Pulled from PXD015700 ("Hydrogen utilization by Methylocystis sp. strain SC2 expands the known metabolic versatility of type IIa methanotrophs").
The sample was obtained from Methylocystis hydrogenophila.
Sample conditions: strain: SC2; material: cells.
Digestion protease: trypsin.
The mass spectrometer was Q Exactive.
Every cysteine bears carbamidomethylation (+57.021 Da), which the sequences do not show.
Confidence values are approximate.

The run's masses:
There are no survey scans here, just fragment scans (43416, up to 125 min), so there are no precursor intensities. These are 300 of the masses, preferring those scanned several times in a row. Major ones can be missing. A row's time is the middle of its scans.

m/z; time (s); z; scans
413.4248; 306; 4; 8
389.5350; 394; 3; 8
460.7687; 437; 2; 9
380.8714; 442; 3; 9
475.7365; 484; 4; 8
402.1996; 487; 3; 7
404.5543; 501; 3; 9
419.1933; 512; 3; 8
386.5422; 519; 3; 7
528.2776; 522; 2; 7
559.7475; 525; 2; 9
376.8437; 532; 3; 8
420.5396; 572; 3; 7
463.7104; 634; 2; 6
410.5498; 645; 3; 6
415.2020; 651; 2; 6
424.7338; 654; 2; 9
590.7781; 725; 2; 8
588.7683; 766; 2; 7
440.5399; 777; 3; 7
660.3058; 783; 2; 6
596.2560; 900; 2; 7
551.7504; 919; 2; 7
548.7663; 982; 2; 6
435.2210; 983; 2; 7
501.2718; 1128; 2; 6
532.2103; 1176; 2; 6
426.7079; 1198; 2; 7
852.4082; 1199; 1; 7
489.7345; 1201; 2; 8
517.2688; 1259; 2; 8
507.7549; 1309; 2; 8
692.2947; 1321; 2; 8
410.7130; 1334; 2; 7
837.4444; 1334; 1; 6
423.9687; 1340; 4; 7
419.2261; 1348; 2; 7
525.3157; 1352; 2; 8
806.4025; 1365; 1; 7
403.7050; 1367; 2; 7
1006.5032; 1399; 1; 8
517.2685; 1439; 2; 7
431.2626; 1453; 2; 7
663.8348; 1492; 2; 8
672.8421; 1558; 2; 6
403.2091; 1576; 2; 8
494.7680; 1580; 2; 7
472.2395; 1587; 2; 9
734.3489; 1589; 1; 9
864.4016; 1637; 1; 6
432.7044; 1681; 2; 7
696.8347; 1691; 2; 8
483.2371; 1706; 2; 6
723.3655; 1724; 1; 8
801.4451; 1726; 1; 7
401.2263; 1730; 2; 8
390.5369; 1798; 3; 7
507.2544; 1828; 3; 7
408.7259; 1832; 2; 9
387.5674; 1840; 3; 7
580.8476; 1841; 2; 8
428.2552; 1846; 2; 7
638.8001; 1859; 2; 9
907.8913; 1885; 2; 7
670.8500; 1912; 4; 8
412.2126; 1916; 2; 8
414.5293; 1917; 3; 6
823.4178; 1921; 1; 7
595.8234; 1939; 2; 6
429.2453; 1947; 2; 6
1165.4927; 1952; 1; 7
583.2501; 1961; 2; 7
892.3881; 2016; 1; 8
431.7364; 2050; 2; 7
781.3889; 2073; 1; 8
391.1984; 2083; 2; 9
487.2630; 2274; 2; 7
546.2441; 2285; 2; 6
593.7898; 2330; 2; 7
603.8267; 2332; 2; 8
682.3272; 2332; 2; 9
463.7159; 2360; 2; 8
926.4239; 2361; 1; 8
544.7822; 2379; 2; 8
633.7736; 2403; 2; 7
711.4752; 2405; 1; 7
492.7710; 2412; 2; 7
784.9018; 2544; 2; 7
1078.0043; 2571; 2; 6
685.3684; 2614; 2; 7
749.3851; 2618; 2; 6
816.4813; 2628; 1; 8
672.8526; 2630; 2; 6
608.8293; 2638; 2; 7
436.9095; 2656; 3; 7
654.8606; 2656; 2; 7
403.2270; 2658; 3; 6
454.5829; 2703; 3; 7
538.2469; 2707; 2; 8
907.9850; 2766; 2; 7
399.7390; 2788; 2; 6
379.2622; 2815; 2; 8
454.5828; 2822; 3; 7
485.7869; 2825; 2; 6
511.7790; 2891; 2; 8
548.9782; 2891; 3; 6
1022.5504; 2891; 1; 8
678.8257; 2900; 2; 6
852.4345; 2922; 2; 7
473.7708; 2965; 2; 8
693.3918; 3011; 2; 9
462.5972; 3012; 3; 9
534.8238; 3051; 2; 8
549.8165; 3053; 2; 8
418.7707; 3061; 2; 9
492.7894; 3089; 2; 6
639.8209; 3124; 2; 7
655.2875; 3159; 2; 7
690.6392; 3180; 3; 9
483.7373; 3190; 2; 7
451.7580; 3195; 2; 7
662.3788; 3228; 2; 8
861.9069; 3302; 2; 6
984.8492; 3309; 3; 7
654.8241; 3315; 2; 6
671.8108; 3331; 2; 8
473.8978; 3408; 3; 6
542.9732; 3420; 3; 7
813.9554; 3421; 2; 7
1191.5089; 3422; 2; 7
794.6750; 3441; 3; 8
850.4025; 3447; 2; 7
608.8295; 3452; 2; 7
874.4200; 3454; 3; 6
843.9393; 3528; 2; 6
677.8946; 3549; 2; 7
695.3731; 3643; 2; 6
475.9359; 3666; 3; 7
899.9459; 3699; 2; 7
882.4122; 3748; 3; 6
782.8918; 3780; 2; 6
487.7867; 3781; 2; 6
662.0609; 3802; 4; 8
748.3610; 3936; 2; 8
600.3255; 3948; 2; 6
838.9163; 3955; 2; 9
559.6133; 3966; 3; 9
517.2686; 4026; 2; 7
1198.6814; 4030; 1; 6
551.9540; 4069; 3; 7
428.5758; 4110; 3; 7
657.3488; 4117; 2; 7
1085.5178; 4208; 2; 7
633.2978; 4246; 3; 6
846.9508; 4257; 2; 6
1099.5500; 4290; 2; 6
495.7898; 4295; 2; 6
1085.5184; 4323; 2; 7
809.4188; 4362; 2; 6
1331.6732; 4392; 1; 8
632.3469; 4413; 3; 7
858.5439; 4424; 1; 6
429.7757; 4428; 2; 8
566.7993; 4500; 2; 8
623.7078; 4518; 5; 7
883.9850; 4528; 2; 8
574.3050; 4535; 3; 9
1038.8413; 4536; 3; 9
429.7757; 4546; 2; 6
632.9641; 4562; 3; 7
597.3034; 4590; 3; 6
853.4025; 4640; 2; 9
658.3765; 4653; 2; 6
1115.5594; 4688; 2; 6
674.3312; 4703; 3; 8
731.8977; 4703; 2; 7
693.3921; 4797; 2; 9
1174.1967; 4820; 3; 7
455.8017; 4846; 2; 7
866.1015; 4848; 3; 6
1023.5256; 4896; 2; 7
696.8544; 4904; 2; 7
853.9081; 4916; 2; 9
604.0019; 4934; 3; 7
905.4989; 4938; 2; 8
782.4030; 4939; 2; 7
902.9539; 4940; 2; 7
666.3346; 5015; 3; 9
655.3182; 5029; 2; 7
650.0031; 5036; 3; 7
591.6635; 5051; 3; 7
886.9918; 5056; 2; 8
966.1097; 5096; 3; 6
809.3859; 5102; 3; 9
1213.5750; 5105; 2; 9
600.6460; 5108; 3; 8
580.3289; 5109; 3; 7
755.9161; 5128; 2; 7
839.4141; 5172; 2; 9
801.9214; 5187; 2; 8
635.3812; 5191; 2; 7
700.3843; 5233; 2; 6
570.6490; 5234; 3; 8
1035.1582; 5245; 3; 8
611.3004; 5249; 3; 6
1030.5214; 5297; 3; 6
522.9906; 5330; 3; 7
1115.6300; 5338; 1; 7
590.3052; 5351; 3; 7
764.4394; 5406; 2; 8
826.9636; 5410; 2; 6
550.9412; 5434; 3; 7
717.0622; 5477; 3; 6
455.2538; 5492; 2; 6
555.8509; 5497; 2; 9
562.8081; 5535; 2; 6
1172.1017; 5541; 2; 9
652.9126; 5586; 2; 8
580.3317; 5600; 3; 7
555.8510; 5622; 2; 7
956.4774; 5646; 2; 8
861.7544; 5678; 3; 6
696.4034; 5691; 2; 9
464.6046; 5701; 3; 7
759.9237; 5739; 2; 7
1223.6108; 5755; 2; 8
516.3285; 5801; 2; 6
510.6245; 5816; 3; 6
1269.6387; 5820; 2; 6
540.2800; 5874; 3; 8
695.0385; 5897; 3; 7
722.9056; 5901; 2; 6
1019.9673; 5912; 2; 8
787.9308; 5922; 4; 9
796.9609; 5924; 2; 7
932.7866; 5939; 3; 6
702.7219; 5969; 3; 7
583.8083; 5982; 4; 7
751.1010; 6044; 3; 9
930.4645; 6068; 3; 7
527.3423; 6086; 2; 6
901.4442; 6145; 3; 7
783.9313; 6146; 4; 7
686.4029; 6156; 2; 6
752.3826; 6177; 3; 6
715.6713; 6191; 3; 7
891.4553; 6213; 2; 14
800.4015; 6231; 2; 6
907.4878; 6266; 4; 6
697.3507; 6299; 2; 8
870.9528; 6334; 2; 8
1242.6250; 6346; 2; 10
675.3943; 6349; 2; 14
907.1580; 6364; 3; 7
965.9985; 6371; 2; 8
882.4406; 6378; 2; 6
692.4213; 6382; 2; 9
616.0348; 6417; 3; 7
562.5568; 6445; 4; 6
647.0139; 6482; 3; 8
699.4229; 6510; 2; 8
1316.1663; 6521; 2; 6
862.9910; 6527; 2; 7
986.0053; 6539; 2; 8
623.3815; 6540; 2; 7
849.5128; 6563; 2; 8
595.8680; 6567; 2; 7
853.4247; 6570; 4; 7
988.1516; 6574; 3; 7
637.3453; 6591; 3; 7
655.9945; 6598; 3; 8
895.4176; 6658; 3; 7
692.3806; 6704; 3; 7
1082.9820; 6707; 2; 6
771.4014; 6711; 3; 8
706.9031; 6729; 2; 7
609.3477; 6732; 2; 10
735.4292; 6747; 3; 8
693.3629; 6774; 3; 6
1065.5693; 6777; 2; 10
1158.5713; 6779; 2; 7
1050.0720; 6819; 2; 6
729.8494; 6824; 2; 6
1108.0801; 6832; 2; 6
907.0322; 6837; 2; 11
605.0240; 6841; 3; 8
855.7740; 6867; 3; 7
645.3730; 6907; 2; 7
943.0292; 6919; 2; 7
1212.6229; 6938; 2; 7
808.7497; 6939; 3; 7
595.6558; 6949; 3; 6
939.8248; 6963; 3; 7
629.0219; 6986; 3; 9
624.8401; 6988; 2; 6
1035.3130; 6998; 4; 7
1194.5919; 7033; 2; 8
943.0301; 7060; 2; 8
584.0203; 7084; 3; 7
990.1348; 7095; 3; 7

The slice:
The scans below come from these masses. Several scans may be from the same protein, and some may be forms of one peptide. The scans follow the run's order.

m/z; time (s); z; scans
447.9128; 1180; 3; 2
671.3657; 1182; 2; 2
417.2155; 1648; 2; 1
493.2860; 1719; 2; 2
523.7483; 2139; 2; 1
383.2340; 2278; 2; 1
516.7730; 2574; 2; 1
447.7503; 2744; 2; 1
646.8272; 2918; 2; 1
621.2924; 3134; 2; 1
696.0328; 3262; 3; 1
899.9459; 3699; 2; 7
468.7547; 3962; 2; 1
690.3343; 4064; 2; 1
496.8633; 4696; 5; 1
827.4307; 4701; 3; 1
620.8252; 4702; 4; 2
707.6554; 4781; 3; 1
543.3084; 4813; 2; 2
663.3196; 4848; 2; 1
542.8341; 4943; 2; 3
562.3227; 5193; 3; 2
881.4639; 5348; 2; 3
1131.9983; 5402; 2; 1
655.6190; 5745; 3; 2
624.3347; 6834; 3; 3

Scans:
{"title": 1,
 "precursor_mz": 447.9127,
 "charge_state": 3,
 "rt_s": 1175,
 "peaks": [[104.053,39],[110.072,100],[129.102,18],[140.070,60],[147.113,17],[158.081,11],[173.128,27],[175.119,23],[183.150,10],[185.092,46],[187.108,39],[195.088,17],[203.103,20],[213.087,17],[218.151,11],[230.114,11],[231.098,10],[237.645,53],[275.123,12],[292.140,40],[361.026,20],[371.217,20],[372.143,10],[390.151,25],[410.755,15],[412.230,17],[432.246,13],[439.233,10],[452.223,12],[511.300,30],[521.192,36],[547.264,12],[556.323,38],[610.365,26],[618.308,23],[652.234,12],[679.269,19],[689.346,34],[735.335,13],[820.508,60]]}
Proposed peptide: ETPGHPIVVGHAK (99%)
Source protein: M20/M25/M40 family metallo-hydrolase (F7D13_09590, A0ABX6EIK4, Methylocystis rosea)
Identified fragments: immonium H 110.07 | y1-18 129.10 | y1 147.11 | a2 203.10 | b2-18 213.09 | y2 218.15 | b2 231.10 | internal-PGH 292.14 | y11^3 371.22 | y8^2 410.76 | y4 412.23 | y5 511.30 | y11^2 556.32 | y6 610.37 | y8 820.51

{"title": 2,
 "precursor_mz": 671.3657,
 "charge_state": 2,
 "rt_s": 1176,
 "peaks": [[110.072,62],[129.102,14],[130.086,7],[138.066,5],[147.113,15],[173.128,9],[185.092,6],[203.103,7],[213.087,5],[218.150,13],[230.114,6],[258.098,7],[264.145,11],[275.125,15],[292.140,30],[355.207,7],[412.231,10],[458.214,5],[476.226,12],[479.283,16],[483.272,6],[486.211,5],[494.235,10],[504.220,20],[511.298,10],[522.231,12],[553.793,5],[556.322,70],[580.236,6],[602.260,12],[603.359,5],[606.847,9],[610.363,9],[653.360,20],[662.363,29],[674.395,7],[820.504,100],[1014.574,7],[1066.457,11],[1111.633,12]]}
Same neutral mass as scan 1, at another charge and at about the same time. The peaks in common include scan 1's y1, y2, y4, y5, y6, y8 and y11^2.
Proposed peptide: ETPGHPIVVGHAK (99%)
Source protein: M20/M25/M40 family metallo-hydrolase (F7D13_09590, A0ABX6EIK4, Methylocystis rosea)
Identified fragments: immonium H 110.07 | y1-18 129.10 | y1-17 130.09 | y1 147.11 | a2 203.10 | b2-18 213.09 | y2 218.15 | internal-PGH 292.14 | y3 355.21 | y4 412.23 | y9^2 479.28 | a5 494.24 | b5-18 504.22 | y5 511.30 | b5 522.23 | b11-18^2 553.79 | y11^2 556.32 | internal-PIVVGH 603.36 | y12^2 606.85 | y6 610.36 | parent-18^2 662.36 | y8 820.50 | y10 1014.57 | y11 1111.63

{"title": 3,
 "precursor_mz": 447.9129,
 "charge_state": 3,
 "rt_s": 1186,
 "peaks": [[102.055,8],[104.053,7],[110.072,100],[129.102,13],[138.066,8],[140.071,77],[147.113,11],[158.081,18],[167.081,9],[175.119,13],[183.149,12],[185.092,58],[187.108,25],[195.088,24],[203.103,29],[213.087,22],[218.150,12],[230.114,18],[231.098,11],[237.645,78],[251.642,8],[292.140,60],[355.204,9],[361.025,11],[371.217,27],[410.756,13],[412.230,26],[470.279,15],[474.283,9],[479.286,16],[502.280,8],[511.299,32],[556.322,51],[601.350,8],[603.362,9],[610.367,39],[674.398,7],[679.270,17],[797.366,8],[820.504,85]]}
Same neutral mass as scan 2, in a different charge state and at about the same time. Recurring here: scan 2's y1, y2, y4, y5, y6, y8, y9^2 and y11^2.
Proposed peptide: ETPGHPIVVGHAK (99%)
Source protein: M20/M25/M40 family metallo-hydrolase (F7D13_09590, A0ABX6EIK4, Methylocystis rosea)
Identified fragments: a1 102.06 | immonium H 110.07 | y1-18 129.10 | y1 147.11 | internal-GH 195.09 | a2 203.10 | b2-18 213.09 | y2 218.15 | b2 231.10 | internal-PGH 292.14 | y11^3 371.22 | y8^2 410.76 | y4 412.23 | y9^2 479.29 | internal-PGHPI 502.28 | y5 511.30 | y11^2 556.32 | internal-PGHPIV 601.35 | internal-PIVVGH 603.36 | y6 610.37 | y8 820.50

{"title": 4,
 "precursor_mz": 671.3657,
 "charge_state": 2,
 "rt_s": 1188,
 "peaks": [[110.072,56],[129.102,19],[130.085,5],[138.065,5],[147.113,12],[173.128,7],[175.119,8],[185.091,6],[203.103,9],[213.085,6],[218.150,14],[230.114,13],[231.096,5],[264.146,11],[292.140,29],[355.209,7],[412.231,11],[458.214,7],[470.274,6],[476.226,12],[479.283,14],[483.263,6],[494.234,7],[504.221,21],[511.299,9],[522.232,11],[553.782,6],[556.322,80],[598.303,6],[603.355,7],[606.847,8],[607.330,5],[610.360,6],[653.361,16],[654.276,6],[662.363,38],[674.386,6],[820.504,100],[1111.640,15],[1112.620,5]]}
Same precursor as scan 2 and at about the same time. Shared peaks include scan 2's y3, y4, y5, y8, y9^2, y11, y11^2 and y12^2.
Proposed peptide: ETPGHPIVVGHAK (99%)
Source protein: M20/M25/M40 family metallo-hydrolase (F7D13_09590, A0ABX6EIK4, Methylocystis rosea)
Identified fragments: immonium H 110.07 | y1-18 129.10 | y1-17 130.09 | y1 147.11 | a2 203.10 | b2-18 213.09 | y2 218.15 | b2 231.10 | internal-PGH 292.14 | y3 355.21 | y4 412.23 | y9^2 479.28 | a5 494.23 | b5-18 504.22 | y5 511.30 | b5 522.23 | y11^2 556.32 | y12^2 606.85 | parent-18^2 662.36 | y8 820.50 | y11 1111.64

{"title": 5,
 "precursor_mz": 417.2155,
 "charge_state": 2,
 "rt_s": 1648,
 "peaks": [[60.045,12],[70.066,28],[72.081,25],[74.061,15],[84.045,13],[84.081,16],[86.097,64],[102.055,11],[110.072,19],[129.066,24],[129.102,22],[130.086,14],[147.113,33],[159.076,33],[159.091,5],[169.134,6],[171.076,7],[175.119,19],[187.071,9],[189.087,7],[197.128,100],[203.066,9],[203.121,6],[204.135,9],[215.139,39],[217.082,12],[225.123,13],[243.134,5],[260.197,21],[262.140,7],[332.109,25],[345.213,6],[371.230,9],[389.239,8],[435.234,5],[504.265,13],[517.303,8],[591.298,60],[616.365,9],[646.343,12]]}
Proposed peptide: unidentified

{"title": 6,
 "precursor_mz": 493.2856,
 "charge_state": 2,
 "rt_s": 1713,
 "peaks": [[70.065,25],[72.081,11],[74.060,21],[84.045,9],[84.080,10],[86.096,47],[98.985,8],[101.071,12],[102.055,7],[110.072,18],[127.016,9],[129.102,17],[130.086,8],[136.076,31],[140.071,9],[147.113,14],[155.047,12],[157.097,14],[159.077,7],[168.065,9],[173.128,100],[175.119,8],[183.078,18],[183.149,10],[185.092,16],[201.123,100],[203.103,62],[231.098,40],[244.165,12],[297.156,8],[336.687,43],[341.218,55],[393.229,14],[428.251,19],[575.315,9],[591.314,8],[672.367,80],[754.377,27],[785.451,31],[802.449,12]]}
Proposed peptide: TVLPAQASAK (90%)
Source protein: M20/M25/M40 family metallo-hydrolase (F7D13_09590, A0ABX6EIK4, Methylocystis rosea)
Identified fragments: immonium P 70.07 | immonium V 72.08 | a1 74.06 | immonium Q-17 84.05 | immonium K-17 84.08 | immonium L/I 86.10 | immonium Q 101.07 | y1-18 129.10 | y1-17 130.09 | y1 147.11 | internal-AS 159.08 | a2 173.13 | b2 201.12 | internal-PAQ 297.16 | y7^2 336.69 | y8^2 393.23 | y6 575.32 | y7 672.37 | y8 785.45

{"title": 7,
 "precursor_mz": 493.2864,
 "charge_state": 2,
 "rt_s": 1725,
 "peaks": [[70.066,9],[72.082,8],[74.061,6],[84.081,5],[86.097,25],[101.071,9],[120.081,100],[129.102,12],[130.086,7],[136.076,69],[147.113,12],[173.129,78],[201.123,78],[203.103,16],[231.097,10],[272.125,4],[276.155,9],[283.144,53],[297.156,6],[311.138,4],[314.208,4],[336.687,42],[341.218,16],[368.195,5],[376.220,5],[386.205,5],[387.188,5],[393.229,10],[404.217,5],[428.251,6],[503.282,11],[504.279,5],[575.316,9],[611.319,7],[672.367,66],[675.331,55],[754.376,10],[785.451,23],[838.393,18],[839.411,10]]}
The same precursor as scan 6 and at about the same time. The peaks in common include scan 6's b2, y1, y6, y7, y7^2, y8 and y8^2.
Proposed peptide: TVLPAQASAK (99%)
Source protein: M20/M25/M40 family metallo-hydrolase (F7D13_09590, A0ABX6EIK4, Methylocystis rosea)
Identified fragments: immonium P 70.07 | immonium V 72.08 | a1 74.06 | immonium K-17 84.08 | immonium L/I 86.10 | immonium Q 101.07 | y1-18 129.10 | y1-17 130.09 | y1 147.11 | a2 173.13 | b2 201.12 | internal-PAQ 297.16 | b3 314.21 | y7^2 336.69 | internal-PAQA 368.20 | y4 376.22 | y8^2 393.23 | y5 504.28 | y6 575.32 | y7 672.37 | y8 785.45
Looks chimeric with: FYGDVQEK (2+), giving y2 276.16 | b2 311.14 | y3 404.22 | y4 503.28 | y6 675.33 | y7 838.39

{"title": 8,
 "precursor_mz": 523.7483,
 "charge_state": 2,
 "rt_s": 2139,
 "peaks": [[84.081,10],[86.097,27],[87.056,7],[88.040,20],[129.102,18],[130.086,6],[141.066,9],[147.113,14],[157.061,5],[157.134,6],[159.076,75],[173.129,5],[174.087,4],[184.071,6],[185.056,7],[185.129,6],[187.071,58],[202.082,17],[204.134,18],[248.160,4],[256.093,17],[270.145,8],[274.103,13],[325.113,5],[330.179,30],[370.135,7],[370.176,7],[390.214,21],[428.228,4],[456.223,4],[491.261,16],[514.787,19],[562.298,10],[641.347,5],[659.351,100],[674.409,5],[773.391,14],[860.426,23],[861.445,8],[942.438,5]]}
Proposed peptide: DASNPATWGK (99%)
Source protein: Protein translocase subunit SecA (secA, A0A3G8M881, Methylocystis rosea)
Identified fragments: immonium K-17 84.08 | immonium N 87.06 | a1 88.04 | y1-18 129.10 | y1-17 130.09 | y1 147.11 | a2 159.08 | internal-SN-28 174.09 | internal-SN-18 184.07 | b2 187.07 | internal-SN 202.08 | y2 204.13 | b3-18 256.09 | internal-PAT 270.15 | b3 274.10 | y6^2 330.18 | b4-18 370.14 | y3 390.21 | internal-PATW 456.22 | y4 491.26 | y5 562.30 | y6-18 641.35 | y6 659.35 | y7 773.39 | y8 860.43

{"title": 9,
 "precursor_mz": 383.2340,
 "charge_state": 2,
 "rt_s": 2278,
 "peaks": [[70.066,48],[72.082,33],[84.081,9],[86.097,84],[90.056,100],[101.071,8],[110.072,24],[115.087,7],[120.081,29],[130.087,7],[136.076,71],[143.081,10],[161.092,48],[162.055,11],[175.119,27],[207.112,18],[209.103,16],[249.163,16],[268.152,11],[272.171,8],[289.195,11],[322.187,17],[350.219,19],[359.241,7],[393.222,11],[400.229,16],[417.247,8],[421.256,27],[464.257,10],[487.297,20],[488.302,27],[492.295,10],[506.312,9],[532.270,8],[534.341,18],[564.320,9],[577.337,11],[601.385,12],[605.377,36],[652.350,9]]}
Proposed peptide: VLHALAAA (98%)
Source protein: M20/M25/M40 family metallo-hydrolase (F7D13_09590, A0ABX6EIK4, Methylocystis rosea)
Identified fragments: immonium V 72.08 | immonium L/I 86.10 | y1 90.06 | immonium H 110.07 | y2-18 143.08 | y2 161.09 | internal-HA 209.10 | internal-LHA 322.19 | b3 350.22 | internal-HALA 393.22 | b4 421.26 | b5 534.34 | b6 605.38

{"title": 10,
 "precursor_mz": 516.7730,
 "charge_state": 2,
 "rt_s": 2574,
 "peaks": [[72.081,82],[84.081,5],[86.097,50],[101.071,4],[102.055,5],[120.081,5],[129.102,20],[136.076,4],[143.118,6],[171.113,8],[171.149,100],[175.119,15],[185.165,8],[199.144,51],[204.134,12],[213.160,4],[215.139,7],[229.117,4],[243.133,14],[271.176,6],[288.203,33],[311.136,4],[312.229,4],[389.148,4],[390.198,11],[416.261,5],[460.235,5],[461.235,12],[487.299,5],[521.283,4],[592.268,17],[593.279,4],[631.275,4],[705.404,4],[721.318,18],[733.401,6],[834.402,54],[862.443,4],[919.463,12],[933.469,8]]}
Proposed peptide: unassigned

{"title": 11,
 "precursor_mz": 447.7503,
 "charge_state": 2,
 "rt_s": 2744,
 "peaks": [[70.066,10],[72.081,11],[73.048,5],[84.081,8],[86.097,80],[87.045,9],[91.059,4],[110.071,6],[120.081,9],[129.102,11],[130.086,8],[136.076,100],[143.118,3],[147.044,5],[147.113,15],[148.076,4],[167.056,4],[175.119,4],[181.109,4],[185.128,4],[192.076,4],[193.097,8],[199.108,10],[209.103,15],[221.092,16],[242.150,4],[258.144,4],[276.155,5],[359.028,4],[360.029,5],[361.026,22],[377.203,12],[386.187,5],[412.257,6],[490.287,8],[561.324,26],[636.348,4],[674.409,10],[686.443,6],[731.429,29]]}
Proposed peptide: YGIALTEK (99%)
Source protein: Ferredoxin (EHO51_01640, A0A3G8M1I8, Methylocystis rosea)
Identified fragments: immonium K-17 84.08 | immonium L/I 86.10 | y1-18 129.10 | y1-17 130.09 | immonium Y 136.08 | y1 147.11 | internal-IA 185.13 | a2 193.10 | b2 221.09 | internal-GIA 242.15 | y2-18 258.14 | y2 276.16 | y3 377.20 | y4 490.29 | y5 561.32 | y6 674.41 | y7 731.43

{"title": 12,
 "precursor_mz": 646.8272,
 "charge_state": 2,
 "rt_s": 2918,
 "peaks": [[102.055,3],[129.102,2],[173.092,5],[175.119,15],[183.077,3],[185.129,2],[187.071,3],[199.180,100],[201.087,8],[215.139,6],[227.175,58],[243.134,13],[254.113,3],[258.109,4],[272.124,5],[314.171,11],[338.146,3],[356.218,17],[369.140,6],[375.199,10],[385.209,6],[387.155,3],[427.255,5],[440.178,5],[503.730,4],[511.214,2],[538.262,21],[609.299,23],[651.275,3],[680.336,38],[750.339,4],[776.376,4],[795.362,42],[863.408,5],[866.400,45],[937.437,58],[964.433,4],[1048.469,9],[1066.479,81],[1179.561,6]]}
Proposed peptide: LLEAADAAYAER (99%)
Source protein: Protein translocase subunit SecA (secA, A0A3G8M881, Methylocystis rosea)
Identified fragments: immonium E 102.06 | internal-EA-28 173.09 | y1 175.12 | internal-EA-18 183.08 | internal-AD 187.07 | a2 199.18 | internal-EA 201.09 | internal-LE-28 215.14 | b2 227.18 | internal-LE 243.13 | internal-EAA-18 254.11 | internal-AAD 258.11 | internal-EAA 272.12 | internal-LEA 314.17 | b3 356.22 | y3 375.20 | internal-LEAA 385.21 | b4 427.26 | y4 538.26 | y5 609.30 | y6 680.34 | y7 795.36 | y8 866.40 | y9 937.44 | y10-18 1048.47 | y10 1066.48 | y11 1179.56
Looks chimeric with: EHAPSEVVDISGGDVATEK (3+), giving b3 338.15 | b6 651.28 | b7 750.34 | y8 776.38 | y9 863.41 | b9 964.43

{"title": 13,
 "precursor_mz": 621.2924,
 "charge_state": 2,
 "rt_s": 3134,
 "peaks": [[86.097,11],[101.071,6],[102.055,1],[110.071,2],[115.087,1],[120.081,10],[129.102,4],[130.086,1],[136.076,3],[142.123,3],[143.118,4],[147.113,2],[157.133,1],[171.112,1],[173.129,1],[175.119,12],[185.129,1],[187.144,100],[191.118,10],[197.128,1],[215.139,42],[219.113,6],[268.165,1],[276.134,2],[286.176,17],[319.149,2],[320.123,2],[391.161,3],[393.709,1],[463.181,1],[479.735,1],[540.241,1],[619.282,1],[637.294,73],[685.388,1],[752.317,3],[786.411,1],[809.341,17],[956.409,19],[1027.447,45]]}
Proposed peptide: no confident match

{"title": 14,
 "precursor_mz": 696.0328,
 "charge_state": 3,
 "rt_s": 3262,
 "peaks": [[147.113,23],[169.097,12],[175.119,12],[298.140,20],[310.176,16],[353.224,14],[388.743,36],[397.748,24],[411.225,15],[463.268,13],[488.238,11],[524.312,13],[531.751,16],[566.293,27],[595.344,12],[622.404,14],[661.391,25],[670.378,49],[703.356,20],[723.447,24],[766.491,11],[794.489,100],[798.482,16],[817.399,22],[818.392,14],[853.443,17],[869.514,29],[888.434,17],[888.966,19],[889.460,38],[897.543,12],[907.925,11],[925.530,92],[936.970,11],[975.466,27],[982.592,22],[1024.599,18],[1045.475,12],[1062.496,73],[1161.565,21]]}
Proposed peptide: GVRPVLTAMVSSANHGQAYK (99%)
Source protein: Arylesterase (F7D13_00140, A0ABX6EC45, Methylocystis rosea)
Identified fragments: y1 147.11 | y2 310.18 | b7-18^2 353.22 | b8-18^2 388.74 | b8^2 397.75 | b9^2 463.27 | y9^2 488.24 | y10^2 531.75 | y5 566.29 | b6 622.40 | y6 703.36 | b7 723.45 | a8 766.49 | b8 794.49 | y7 817.40 | b17^2 853.44 | y8 888.43 | b18^2 888.97 | b18^2 iso1 889.46 | b9 925.53 | y9 975.47 | b10 1024.60 | y10-17 1045.48 | y10 1062.50 | y11 1161.57

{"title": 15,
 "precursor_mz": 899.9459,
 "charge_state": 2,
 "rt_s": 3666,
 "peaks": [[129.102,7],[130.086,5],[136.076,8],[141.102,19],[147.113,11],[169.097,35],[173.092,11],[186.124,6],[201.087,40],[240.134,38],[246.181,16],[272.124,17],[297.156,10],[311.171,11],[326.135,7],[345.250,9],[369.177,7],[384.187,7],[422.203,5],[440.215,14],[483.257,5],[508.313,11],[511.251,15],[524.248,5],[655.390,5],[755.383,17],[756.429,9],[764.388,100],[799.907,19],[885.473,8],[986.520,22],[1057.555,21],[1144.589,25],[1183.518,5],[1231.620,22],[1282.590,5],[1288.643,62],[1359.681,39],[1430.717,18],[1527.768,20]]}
Proposed peptide: no confident match

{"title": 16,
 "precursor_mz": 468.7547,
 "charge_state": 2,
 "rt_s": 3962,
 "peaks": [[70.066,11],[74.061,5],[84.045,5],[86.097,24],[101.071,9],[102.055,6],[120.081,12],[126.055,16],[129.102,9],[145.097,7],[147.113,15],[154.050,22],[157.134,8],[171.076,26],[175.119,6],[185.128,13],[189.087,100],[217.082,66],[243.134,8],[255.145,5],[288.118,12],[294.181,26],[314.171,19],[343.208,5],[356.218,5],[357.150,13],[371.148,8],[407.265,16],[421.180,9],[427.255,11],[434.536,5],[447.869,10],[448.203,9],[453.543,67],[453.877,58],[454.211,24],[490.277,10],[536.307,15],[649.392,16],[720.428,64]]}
Proposed peptide: SEALELFK (99%)
Source protein: Protein translocase subunit SecA (secA, A0A3G8M881, Methylocystis rosea)
Identified fragments: immonium E-18 84.05 | immonium L/I 86.10 | immonium E 102.06 | immonium F 120.08 | y1-18 129.10 | y1 147.11 | internal-AL-28 157.13 | internal-AL 185.13 | a2 189.09 | b2 217.08 | internal-LE 243.13 | b3 288.12 | y2 294.18 | internal-EAL 314.17 | internal-LEL 356.22 | y3 407.27 | internal-ALEL 427.26 | y4 536.31 | y5 649.39 | y6 720.43

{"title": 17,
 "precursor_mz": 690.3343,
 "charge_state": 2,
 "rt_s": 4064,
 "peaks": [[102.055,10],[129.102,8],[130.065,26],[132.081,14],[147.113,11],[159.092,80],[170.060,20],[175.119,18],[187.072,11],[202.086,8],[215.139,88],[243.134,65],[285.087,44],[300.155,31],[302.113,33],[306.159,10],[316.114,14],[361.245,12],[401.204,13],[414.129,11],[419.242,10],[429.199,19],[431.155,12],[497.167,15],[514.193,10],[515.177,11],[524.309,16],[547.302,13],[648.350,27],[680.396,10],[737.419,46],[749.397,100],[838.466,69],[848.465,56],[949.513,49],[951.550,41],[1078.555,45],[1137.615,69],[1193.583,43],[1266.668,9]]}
Proposed peptide: WDETVTTQLMR (99%)
Source protein: Protein translocase subunit SecA (secA, A0A3G8M881, Methylocystis rosea)
Identified fragments: immonium E 102.06 | immonium W 159.09 | y1 175.12 | b2 302.11 | y2 306.16 | y3 419.24 | b3 431.16 | b4-18 514.19 | y4 547.30 | y5 648.35 | y6 749.40 | y7 848.47 | y8 949.51 | y9 1078.56 | y10 1193.58
Looks chimeric with: LEGELTGGVYTLK (2+), giving y1 147.11 | b2 243.13 | b3 300.16 | y3 361.25 | b4 429.20 | y4 524.31 | y6 680.40 | y7 737.42 | y8 838.47 | y9 951.55 | y11 1137.62

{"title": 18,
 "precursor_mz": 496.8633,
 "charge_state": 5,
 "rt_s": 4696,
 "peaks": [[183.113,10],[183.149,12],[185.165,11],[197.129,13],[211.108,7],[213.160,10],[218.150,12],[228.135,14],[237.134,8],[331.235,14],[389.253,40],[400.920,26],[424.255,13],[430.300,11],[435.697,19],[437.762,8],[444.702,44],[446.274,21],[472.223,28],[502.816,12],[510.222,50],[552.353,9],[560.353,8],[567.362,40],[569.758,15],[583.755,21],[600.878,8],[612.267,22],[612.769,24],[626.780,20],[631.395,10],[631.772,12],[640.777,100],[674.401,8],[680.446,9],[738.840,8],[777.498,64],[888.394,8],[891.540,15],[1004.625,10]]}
Proposed peptide: GPSHDLHSGMFGGPVLNPIHVLAK (99%)
Source protein: M20/M25/M40 family metallo-hydrolase (F7D13_09590, A0ABX6EIK4, Methylocystis rosea)
Identified fragments: internal-VL-28 185.17 | internal-PV 197.13 | internal-VL 213.16 | y2 218.15 | internal-LN 228.14 | internal-HV 237.13 | y3 331.24 | y7^2 389.25 | y11^3 400.92 | internal-PVLN 424.26 | y4 430.30 | b9-18^2 435.70 | y8-17^2 437.76 | b9^2 444.70 | y8^2 446.27 | y9^2 502.82 | b10^2 510.22 | y10^2 552.35 | internal-PIHVL 560.35 | y5 567.36 | b11^2 583.76 | y11^2 600.88 | b12^2 612.27 | b12^2 iso1 612.77 | internal-PIHVLA 631.40 | b13-18^2 631.77 | b13^2 640.78 | y6 680.45 | b15^2 738.84 | y7 777.50 | b9 888.39 | y8 891.54 | y9 1004.63

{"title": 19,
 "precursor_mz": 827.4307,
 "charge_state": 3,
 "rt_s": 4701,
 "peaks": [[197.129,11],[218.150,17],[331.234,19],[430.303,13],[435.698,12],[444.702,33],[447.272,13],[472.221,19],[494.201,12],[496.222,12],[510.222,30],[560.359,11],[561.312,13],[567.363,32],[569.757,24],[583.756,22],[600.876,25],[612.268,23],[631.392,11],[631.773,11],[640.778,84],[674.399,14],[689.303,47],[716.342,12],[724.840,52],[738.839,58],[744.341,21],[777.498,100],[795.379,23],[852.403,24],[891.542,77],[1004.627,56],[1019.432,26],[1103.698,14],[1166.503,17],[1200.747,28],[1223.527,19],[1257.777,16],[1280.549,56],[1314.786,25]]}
Same neutral mass as scan 18, at another charge and at about the same time. The peaks in common include that scan's y2, y3, y4, y5, y7, y8, y9 and y11^2.
Proposed peptide: GPSHDLHSGMFGGPVLNPIHVLAK (99%)
Source protein: M20/M25/M40 family metallo-hydrolase (F7D13_09590, A0ABX6EIK4, Methylocystis rosea)
Identified fragments: internal-PV 197.13 | y2 218.15 | y3 331.23 | y4 430.30 | b9-18^2 435.70 | b9^2 444.70 | internal-PIHV 447.27 | b5 494.20 | b10^2 510.22 | internal-PIHVL 560.36 | y5 567.36 | b11^2 583.76 | y11^2 600.88 | b12^2 612.27 | internal-PIHVLA 631.39 | b13-18^2 631.77 | b13^2 640.78 | b14^2 689.30 | b15^2 738.84 | b7 744.34 | y7 777.50 | b16^2 795.38 | b17^2 852.40 | y8 891.54 | y9 1004.63 | b10 1019.43 | y10 1103.70 | b11 1166.50 | y11 1200.75 | b12 1223.53 | y12 1257.78 | b13 1280.55 | y13 1314.79

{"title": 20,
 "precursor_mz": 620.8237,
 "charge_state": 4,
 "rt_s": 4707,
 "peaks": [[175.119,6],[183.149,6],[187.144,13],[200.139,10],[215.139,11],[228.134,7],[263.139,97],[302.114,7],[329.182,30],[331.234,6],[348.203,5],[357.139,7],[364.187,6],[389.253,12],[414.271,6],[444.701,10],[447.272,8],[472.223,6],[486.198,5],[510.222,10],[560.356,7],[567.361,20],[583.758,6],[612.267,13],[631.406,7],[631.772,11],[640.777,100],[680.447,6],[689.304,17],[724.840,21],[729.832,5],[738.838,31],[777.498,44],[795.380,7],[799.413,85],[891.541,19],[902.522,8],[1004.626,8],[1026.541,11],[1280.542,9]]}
The same neutral mass as scan 19, at another charge and at about the same time. The peaks in common include scan 19's b14^2, b15^2, b16^2, y3, y5, y7, y8 and y9.
Proposed peptide: GPSHDLHSGMFGGPVLNPIHVLAK (99%)
Source protein: M20/M25/M40 family metallo-hydrolase (F7D13_09590, A0ABX6EIK4, Methylocystis rosea)
Identified fragments: y2-18 200.14 | internal-LN 228.13 | y3 331.23 | internal-PIH 348.20 | y7^2 389.25 | b9^2 444.70 | internal-PIHV 447.27 | b10^2 510.22 | internal-PIHVL 560.36 | y5 567.36 | b11^2 583.76 | b12^2 612.27 | b13-18^2 631.77 | b13^2 640.78 | y6 680.45 | b14^2 689.30 | b15-18^2 729.83 | b15^2 738.84 | y7 777.50 | b16^2 795.38 | y8 891.54 | y9 1004.63 | b13 1280.54

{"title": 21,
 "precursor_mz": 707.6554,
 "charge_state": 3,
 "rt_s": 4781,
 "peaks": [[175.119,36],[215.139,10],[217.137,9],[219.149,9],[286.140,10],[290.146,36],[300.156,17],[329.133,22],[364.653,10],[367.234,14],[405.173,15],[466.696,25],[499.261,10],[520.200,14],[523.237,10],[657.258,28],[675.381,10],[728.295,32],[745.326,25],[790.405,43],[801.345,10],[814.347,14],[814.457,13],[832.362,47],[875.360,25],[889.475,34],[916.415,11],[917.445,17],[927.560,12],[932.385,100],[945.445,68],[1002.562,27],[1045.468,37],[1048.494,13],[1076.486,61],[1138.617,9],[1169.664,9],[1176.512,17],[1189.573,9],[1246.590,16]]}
Proposed peptide: RDLNMDSLMIGFAHDDDR (99%)
Source protein: M20/M25/M40 family metallo-hydrolase (F7D13_09590, A0ABX6EIK4, Methylocystis rosea)
Identified fragments: y1 175.12 | y2 290.15 | y5^2 329.13 | y6^2 364.65 | y3 405.17 | y8^2 466.70 | b4 499.26 | y4 520.20 | y9^2 523.24 | y5 657.26 | y6 728.30 | b6 745.33 | b7-18 814.35 | b7 832.36 | y7 875.36 | b16^2 916.42 | a8 917.45 | y8 932.39 | b8 945.45 | y9 1045.47 | a9 1048.49 | b9 1076.49 | y10 1176.51 | b10 1189.57 | b11 1246.59

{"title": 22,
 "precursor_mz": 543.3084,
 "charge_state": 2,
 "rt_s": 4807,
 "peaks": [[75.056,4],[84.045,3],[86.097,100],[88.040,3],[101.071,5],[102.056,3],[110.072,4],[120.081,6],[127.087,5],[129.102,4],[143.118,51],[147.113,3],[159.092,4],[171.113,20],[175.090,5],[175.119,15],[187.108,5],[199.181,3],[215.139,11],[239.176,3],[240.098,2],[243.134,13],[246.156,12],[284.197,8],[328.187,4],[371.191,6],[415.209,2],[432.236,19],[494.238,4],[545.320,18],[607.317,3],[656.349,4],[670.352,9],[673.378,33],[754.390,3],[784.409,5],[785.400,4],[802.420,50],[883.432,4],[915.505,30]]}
Proposed peptide: GIIEQIWAR (99%)
Source protein: M20/M25/M40 family metallo-hydrolase (F7D13_09590, A0ABX6EIK4, Methylocystis rosea)
Identified fragments: immonium E-18 84.05 | immonium L/I 86.10 | immonium Q 101.07 | immonium E 102.06 | a2 143.12 | immonium W 159.09 | b2 171.11 | y1 175.12 | internal-IE-28 215.14 | internal-IE 243.13 | y2 246.16 | b3 284.20 | internal-IEQ 371.19 | y3-17 415.21 | y3 432.24 | y4 545.32 | y5-17 656.35 | y5 673.38 | y6-18 784.41 | y6-17 785.40 | y6 802.42 | y7 915.51

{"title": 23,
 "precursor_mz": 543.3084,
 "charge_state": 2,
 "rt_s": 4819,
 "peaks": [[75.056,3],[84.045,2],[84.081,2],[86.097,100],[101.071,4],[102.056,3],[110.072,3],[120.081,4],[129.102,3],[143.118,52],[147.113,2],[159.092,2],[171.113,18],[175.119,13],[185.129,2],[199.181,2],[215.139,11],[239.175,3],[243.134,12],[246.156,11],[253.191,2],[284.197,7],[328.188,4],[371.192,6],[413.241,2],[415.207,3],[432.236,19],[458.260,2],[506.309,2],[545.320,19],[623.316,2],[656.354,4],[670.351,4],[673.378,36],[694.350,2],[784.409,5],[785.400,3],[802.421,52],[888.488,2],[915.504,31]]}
Same precursor as scan 22 and at about the same time. Shared peaks include that scan's b3, y1, y2, y3, y4, y5, y6 and y7.
Proposed peptide: GIIEQIWAR (99%)
Source protein: M20/M25/M40 family metallo-hydrolase (F7D13_09590, A0ABX6EIK4, Methylocystis rosea)
Identified fragments: immonium E-18 84.05 | immonium L/I 86.10 | immonium Q 101.07 | immonium E 102.06 | a2 143.12 | immonium W 159.09 | b2 171.11 | y1 175.12 | internal-IE-28 215.14 | internal-IE 243.13 | y2 246.16 | b3 284.20 | internal-IEQ 371.19 | b4 413.24 | y3-17 415.21 | y3 432.24 | y7^2 458.26 | y4 545.32 | y5-17 656.35 | y5 673.38 | y6-18 784.41 | y6-17 785.40 | y6 802.42 | y7 915.50

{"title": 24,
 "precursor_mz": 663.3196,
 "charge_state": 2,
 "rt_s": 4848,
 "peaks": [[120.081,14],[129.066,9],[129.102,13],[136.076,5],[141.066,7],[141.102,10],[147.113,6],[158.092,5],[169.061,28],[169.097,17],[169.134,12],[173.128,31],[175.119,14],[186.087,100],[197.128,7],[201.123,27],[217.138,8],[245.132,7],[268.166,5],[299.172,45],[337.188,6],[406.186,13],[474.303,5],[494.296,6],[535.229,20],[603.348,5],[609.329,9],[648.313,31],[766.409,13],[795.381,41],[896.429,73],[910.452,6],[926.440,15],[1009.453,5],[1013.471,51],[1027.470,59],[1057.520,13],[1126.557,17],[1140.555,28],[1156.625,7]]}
Proposed peptide: GQLMTFLEACR (99%)
Source protein: M20/M25/M40 family metallo-hydrolase (F7D13_09590, A0ABX6EIK4, Methylocystis rosea)
Identified fragments: immonium F 120.08 | a2 158.09 | b2-17 169.06 | y1 175.12 | b2 186.09 | internal-LM-28 217.14 | internal-LM 245.13 | b3 299.17 | y3 406.19 | y4 535.23 | y5 648.31 | y6 795.38 | y7 896.43 | y8-18 1009.45 | y8 1027.47 | y9 1140.56
Looks chimeric with: SLISCYESIVR (2+), giving b2 201.12 | y4 474.30 | y5 603.35 | y6 766.41 | y7 926.44 | y8 1013.47 | y9 1126.56

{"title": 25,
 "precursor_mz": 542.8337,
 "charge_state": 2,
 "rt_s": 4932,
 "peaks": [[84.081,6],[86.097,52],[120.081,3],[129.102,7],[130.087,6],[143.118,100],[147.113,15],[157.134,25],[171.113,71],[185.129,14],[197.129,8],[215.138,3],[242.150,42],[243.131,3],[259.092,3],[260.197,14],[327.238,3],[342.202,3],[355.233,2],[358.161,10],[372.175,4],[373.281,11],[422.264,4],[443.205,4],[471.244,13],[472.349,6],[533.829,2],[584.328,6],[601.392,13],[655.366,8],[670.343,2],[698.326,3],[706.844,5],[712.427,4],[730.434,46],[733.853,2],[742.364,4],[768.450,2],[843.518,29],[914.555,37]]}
Proposed peptide: GLALEEVIIK (99%)
Source protein: M20/M25/M40 family metallo-hydrolase (F7D13_09590, A0ABX6EIK4, Methylocystis rosea)
Identified fragments: immonium K-17 84.08 | immonium L/I 86.10 | y1-18 129.10 | y1-17 130.09 | a2 143.12 | y1 147.11 | internal-LA-28 157.13 | b2 171.11 | internal-LA 185.13 | b3 242.15 | internal-EE 259.09 | y2 260.20 | a4 327.24 | internal-EVI 342.20 | b4 355.23 | internal-EEV 358.16 | internal-LEE 372.18 | y3 373.28 | y7^2 422.26 | internal-LEEV 471.24 | y4 472.35 | parent-18^2 533.83 | y5 601.39 | y6-18 712.43 | y6 730.43 | y7 843.52 | y8 914.56

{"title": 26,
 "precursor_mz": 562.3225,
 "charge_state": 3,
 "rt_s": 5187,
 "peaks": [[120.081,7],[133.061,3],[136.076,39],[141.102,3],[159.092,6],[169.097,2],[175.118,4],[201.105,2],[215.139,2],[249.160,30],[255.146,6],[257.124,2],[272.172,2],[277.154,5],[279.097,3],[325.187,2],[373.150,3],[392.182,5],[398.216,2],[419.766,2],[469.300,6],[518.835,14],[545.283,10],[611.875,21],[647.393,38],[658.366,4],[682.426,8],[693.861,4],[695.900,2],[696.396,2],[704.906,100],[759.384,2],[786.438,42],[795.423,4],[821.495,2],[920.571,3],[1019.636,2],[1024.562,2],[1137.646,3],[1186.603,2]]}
Proposed peptide: unassigned

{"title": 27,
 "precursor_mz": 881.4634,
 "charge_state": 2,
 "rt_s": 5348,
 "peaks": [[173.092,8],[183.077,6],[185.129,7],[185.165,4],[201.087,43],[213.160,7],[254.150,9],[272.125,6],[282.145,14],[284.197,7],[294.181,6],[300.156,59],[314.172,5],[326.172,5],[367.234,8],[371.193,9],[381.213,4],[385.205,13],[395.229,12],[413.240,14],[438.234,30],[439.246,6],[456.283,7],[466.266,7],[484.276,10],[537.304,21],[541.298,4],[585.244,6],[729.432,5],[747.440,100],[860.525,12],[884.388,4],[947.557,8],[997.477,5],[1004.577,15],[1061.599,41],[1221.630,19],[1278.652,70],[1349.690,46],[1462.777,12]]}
Proposed peptide: unknown

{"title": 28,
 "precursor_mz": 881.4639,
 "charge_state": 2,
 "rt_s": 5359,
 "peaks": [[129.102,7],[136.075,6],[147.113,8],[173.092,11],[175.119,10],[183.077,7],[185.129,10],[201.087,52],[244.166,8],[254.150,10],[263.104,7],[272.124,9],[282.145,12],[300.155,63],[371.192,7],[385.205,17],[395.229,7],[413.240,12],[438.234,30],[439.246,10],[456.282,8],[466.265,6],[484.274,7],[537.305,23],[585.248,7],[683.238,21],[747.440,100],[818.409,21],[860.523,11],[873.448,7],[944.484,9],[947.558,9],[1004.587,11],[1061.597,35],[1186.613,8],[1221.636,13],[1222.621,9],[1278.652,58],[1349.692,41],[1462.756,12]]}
Proposed peptide: no reliable match

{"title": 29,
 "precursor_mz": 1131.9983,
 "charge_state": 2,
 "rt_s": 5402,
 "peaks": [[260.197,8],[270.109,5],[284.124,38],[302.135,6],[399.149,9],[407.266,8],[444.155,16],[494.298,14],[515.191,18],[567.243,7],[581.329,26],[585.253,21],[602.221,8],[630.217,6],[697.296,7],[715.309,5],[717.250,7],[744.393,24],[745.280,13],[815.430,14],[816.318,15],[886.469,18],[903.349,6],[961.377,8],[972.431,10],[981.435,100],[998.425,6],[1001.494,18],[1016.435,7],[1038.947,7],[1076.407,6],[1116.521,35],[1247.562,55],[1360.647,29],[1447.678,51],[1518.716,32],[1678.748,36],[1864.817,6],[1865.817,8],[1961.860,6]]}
Proposed peptide: VSDPGECASLMDDAAYSSFLK (99%)
Source protein: Glycine cleavage system H protein (gcvH, A0ABX6EIE2, Methylocystis rosea)
Identified fragments: y2 260.20 | internal-DPG 270.11 | b3-18 284.12 | b3 302.14 | internal-DPGE 399.15 | y3 407.27 | internal-PGEC 444.16 | y4 494.30 | internal-PGECA 515.19 | b6-18 567.24 | y5 581.33 | b6 585.25 | internal-PGECAS 602.22 | y6 744.39 | b7 745.28 | y7 815.43 | b8 816.32 | y8 886.47 | b9 903.35 | y18-18^2 972.43 | y18^2 981.44 | b10-18 998.43 | y9 1001.49 | b10 1016.44 | y19^2 1038.95 | y10 1116.52 | y11 1247.56 | y12 1360.65 | y13 1447.68 | y14 1518.72 | y15 1678.75 | y17 1864.82 | y17 iso1 1865.82 | y18 1961.86

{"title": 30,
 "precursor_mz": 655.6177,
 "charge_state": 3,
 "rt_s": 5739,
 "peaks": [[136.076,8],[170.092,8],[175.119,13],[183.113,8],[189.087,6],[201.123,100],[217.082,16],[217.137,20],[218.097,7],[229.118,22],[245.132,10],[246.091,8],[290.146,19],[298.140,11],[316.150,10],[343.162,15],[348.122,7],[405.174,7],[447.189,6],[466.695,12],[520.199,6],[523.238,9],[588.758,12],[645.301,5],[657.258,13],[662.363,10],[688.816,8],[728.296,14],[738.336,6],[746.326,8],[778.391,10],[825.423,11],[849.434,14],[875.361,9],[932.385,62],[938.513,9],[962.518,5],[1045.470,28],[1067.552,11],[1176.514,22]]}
Relative to scan 21, the neutral mass is about 156.11 Da lighter. The peaks in common include scan 21's y5, y6, y7, y8, y8^2, y9, y9^2 and y10.
Proposed peptide: DLNMDSLMIGFAHDDDR (99%)
Source protein: M20/M25/M40 family metallo-hydrolase (F7D13_09590, A0ABX6EIK4, Methylocystis rosea)
Identified fragments: y1 175.12 | a2 201.12 | internal-LM-28 217.14 | internal-NM-28 218.10 | b2 229.12 | internal-LM 245.13 | internal-NM 246.09 | y2 290.15 | internal-DSL-18 298.14 | internal-DSL 316.15 | b3 343.16 | y3 405.17 | internal-MDSL 447.19 | y8^2 466.70 | y4 520.20 | y9^2 523.24 | y10^2 588.76 | y11^2 645.30 | y5 657.26 | y12^2 688.82 | y6 728.30 | y13^2 746.33 | y7 875.36 | y8 932.39 | y9 1045.47 | y10 1176.51

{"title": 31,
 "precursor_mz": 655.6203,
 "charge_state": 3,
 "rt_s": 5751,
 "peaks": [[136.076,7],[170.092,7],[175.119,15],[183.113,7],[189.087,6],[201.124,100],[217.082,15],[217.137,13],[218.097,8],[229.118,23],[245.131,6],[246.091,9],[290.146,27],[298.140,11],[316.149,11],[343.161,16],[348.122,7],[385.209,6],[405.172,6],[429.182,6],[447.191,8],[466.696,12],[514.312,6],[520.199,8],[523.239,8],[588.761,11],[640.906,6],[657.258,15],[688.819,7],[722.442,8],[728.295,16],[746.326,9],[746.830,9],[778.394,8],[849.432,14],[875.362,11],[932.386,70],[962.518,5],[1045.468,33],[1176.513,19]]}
Same precursor as scan 30 and at about the same time. Recurring here: that scan's y8, y8^2, y9, y9^2, y10, y10^2, y12^2 and y13^2.
Proposed peptide: DLNMDSLMIGFAHDDDR (99%)
Source protein: M20/M25/M40 family metallo-hydrolase (F7D13_09590, A0ABX6EIK4, Methylocystis rosea)
Identified fragments: y1 175.12 | a2 201.12 | internal-LM-28 217.14 | internal-NM-28 218.10 | b2 229.12 | internal-LM 245.13 | internal-NM 246.09 | y2 290.15 | internal-DSL-18 298.14 | internal-DSL 316.15 | b3 343.16 | y3 405.17 | y7-18^2 429.18 | internal-MDSL 447.19 | y8^2 466.70 | y4 520.20 | y9^2 523.24 | y10^2 588.76 | y5 657.26 | y12^2 688.82 | y6 728.30 | y13^2 746.33 | y13^2 iso1 746.83 | y7 875.36 | y8 932.39 | y9 1045.47 | y10 1176.51

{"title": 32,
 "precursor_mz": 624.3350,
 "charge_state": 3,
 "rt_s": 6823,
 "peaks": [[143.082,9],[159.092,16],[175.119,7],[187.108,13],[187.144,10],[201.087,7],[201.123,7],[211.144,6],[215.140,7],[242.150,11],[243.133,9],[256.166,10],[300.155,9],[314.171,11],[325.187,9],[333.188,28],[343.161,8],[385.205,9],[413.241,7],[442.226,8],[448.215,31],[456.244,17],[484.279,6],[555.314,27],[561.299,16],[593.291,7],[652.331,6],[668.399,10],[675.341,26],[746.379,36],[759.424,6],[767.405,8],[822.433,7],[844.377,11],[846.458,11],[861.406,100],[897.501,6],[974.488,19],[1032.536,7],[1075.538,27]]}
Proposed peptide: no confident match

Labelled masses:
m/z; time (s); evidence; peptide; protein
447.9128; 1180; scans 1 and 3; ETPGHPIVVGHAK; M20/M25/M40 family metallo-hydrolase (A0ABX6EIK4)
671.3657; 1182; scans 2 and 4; ETPGHPIVVGHAK; M20/M25/M40 family metallo-hydrolase (A0ABX6EIK4)
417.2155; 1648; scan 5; unknown; -
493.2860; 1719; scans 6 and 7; TVLPAQASAK; M20/M25/M40 family metallo-hydrolase (A0ABX6EIK4)
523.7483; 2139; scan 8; DASNPATWGK; secA
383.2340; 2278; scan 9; VLHALAAA; M20/M25/M40 family metallo-hydrolase (A0ABX6EIK4)
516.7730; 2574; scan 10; unknown; -
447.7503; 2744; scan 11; YGIALTEK; Ferredoxin (A0A3G8M1I8)
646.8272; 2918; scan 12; LLEAADAAYAER; secA
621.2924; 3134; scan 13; unknown; -
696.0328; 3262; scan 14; GVRPVLTAMVSSANHGQAYK; Arylesterase (A0ABX6EC45)
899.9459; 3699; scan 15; unknown; -
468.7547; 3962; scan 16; SEALELFK; secA
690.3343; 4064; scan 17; WDETVTTQLMR; secA
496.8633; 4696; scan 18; GPSHDLHSGMFGGPVLNPIHVLAK; M20/M25/M40 family metallo-hydrolase (A0ABX6EIK4)
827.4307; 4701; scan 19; GPSHDLHSGMFGGPVLNPIHVLAK; M20/M25/M40 family metallo-hydrolase (A0ABX6EIK4)
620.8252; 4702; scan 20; GPSHDLHSGMFGGPVLNPIHVLAK; M20/M25/M40 family metallo-hydrolase (A0ABX6EIK4)
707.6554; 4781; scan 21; RDLNMDSLMIGFAHDDDR; M20/M25/M40 family metallo-hydrolase (A0ABX6EIK4)
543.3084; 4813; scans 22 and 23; GIIEQIWAR; M20/M25/M40 family metallo-hydrolase (A0ABX6EIK4)
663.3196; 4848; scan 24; GQLMTFLEACR; M20/M25/M40 family metallo-hydrolase (A0ABX6EIK4)
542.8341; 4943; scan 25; GLALEEVIIK; M20/M25/M40 family metallo-hydrolase (A0ABX6EIK4)
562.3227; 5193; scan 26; unknown; -
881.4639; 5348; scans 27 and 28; unknown; -
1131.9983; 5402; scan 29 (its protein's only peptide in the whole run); VSDPGECASLMDDAAYSSFLK; gcvH (rests on one peptide)
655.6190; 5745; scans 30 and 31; DLNMDSLMIGFAHDDDR; M20/M25/M40 family metallo-hydrolase (A0ABX6EIK4)
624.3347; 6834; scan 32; unknown; -

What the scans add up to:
- Scans 1, 2, 3, 4, 6, 7, 9, 18, 19, 20, 21, 22, 23, 24, 25, 30 and 31: 9 peptides of M20/M25/M40 family metallo-hydrolase (F7D13_09590, A0ABX6EIK4, Methylocystis rosea). These scans cover residues 63-75, 129-139, 204-237, 295-303, 322-331, 415-432 and 455-462 of its 462 residues.
- Scans 8, 12, 16 and 17: 4 peptides of Protein translocase subunit SecA (secA, A0A3G8M881, Methylocystis rosea). These scans cover residues 755-766, 821-828, 834-844 and 908-917 of its 940 residues.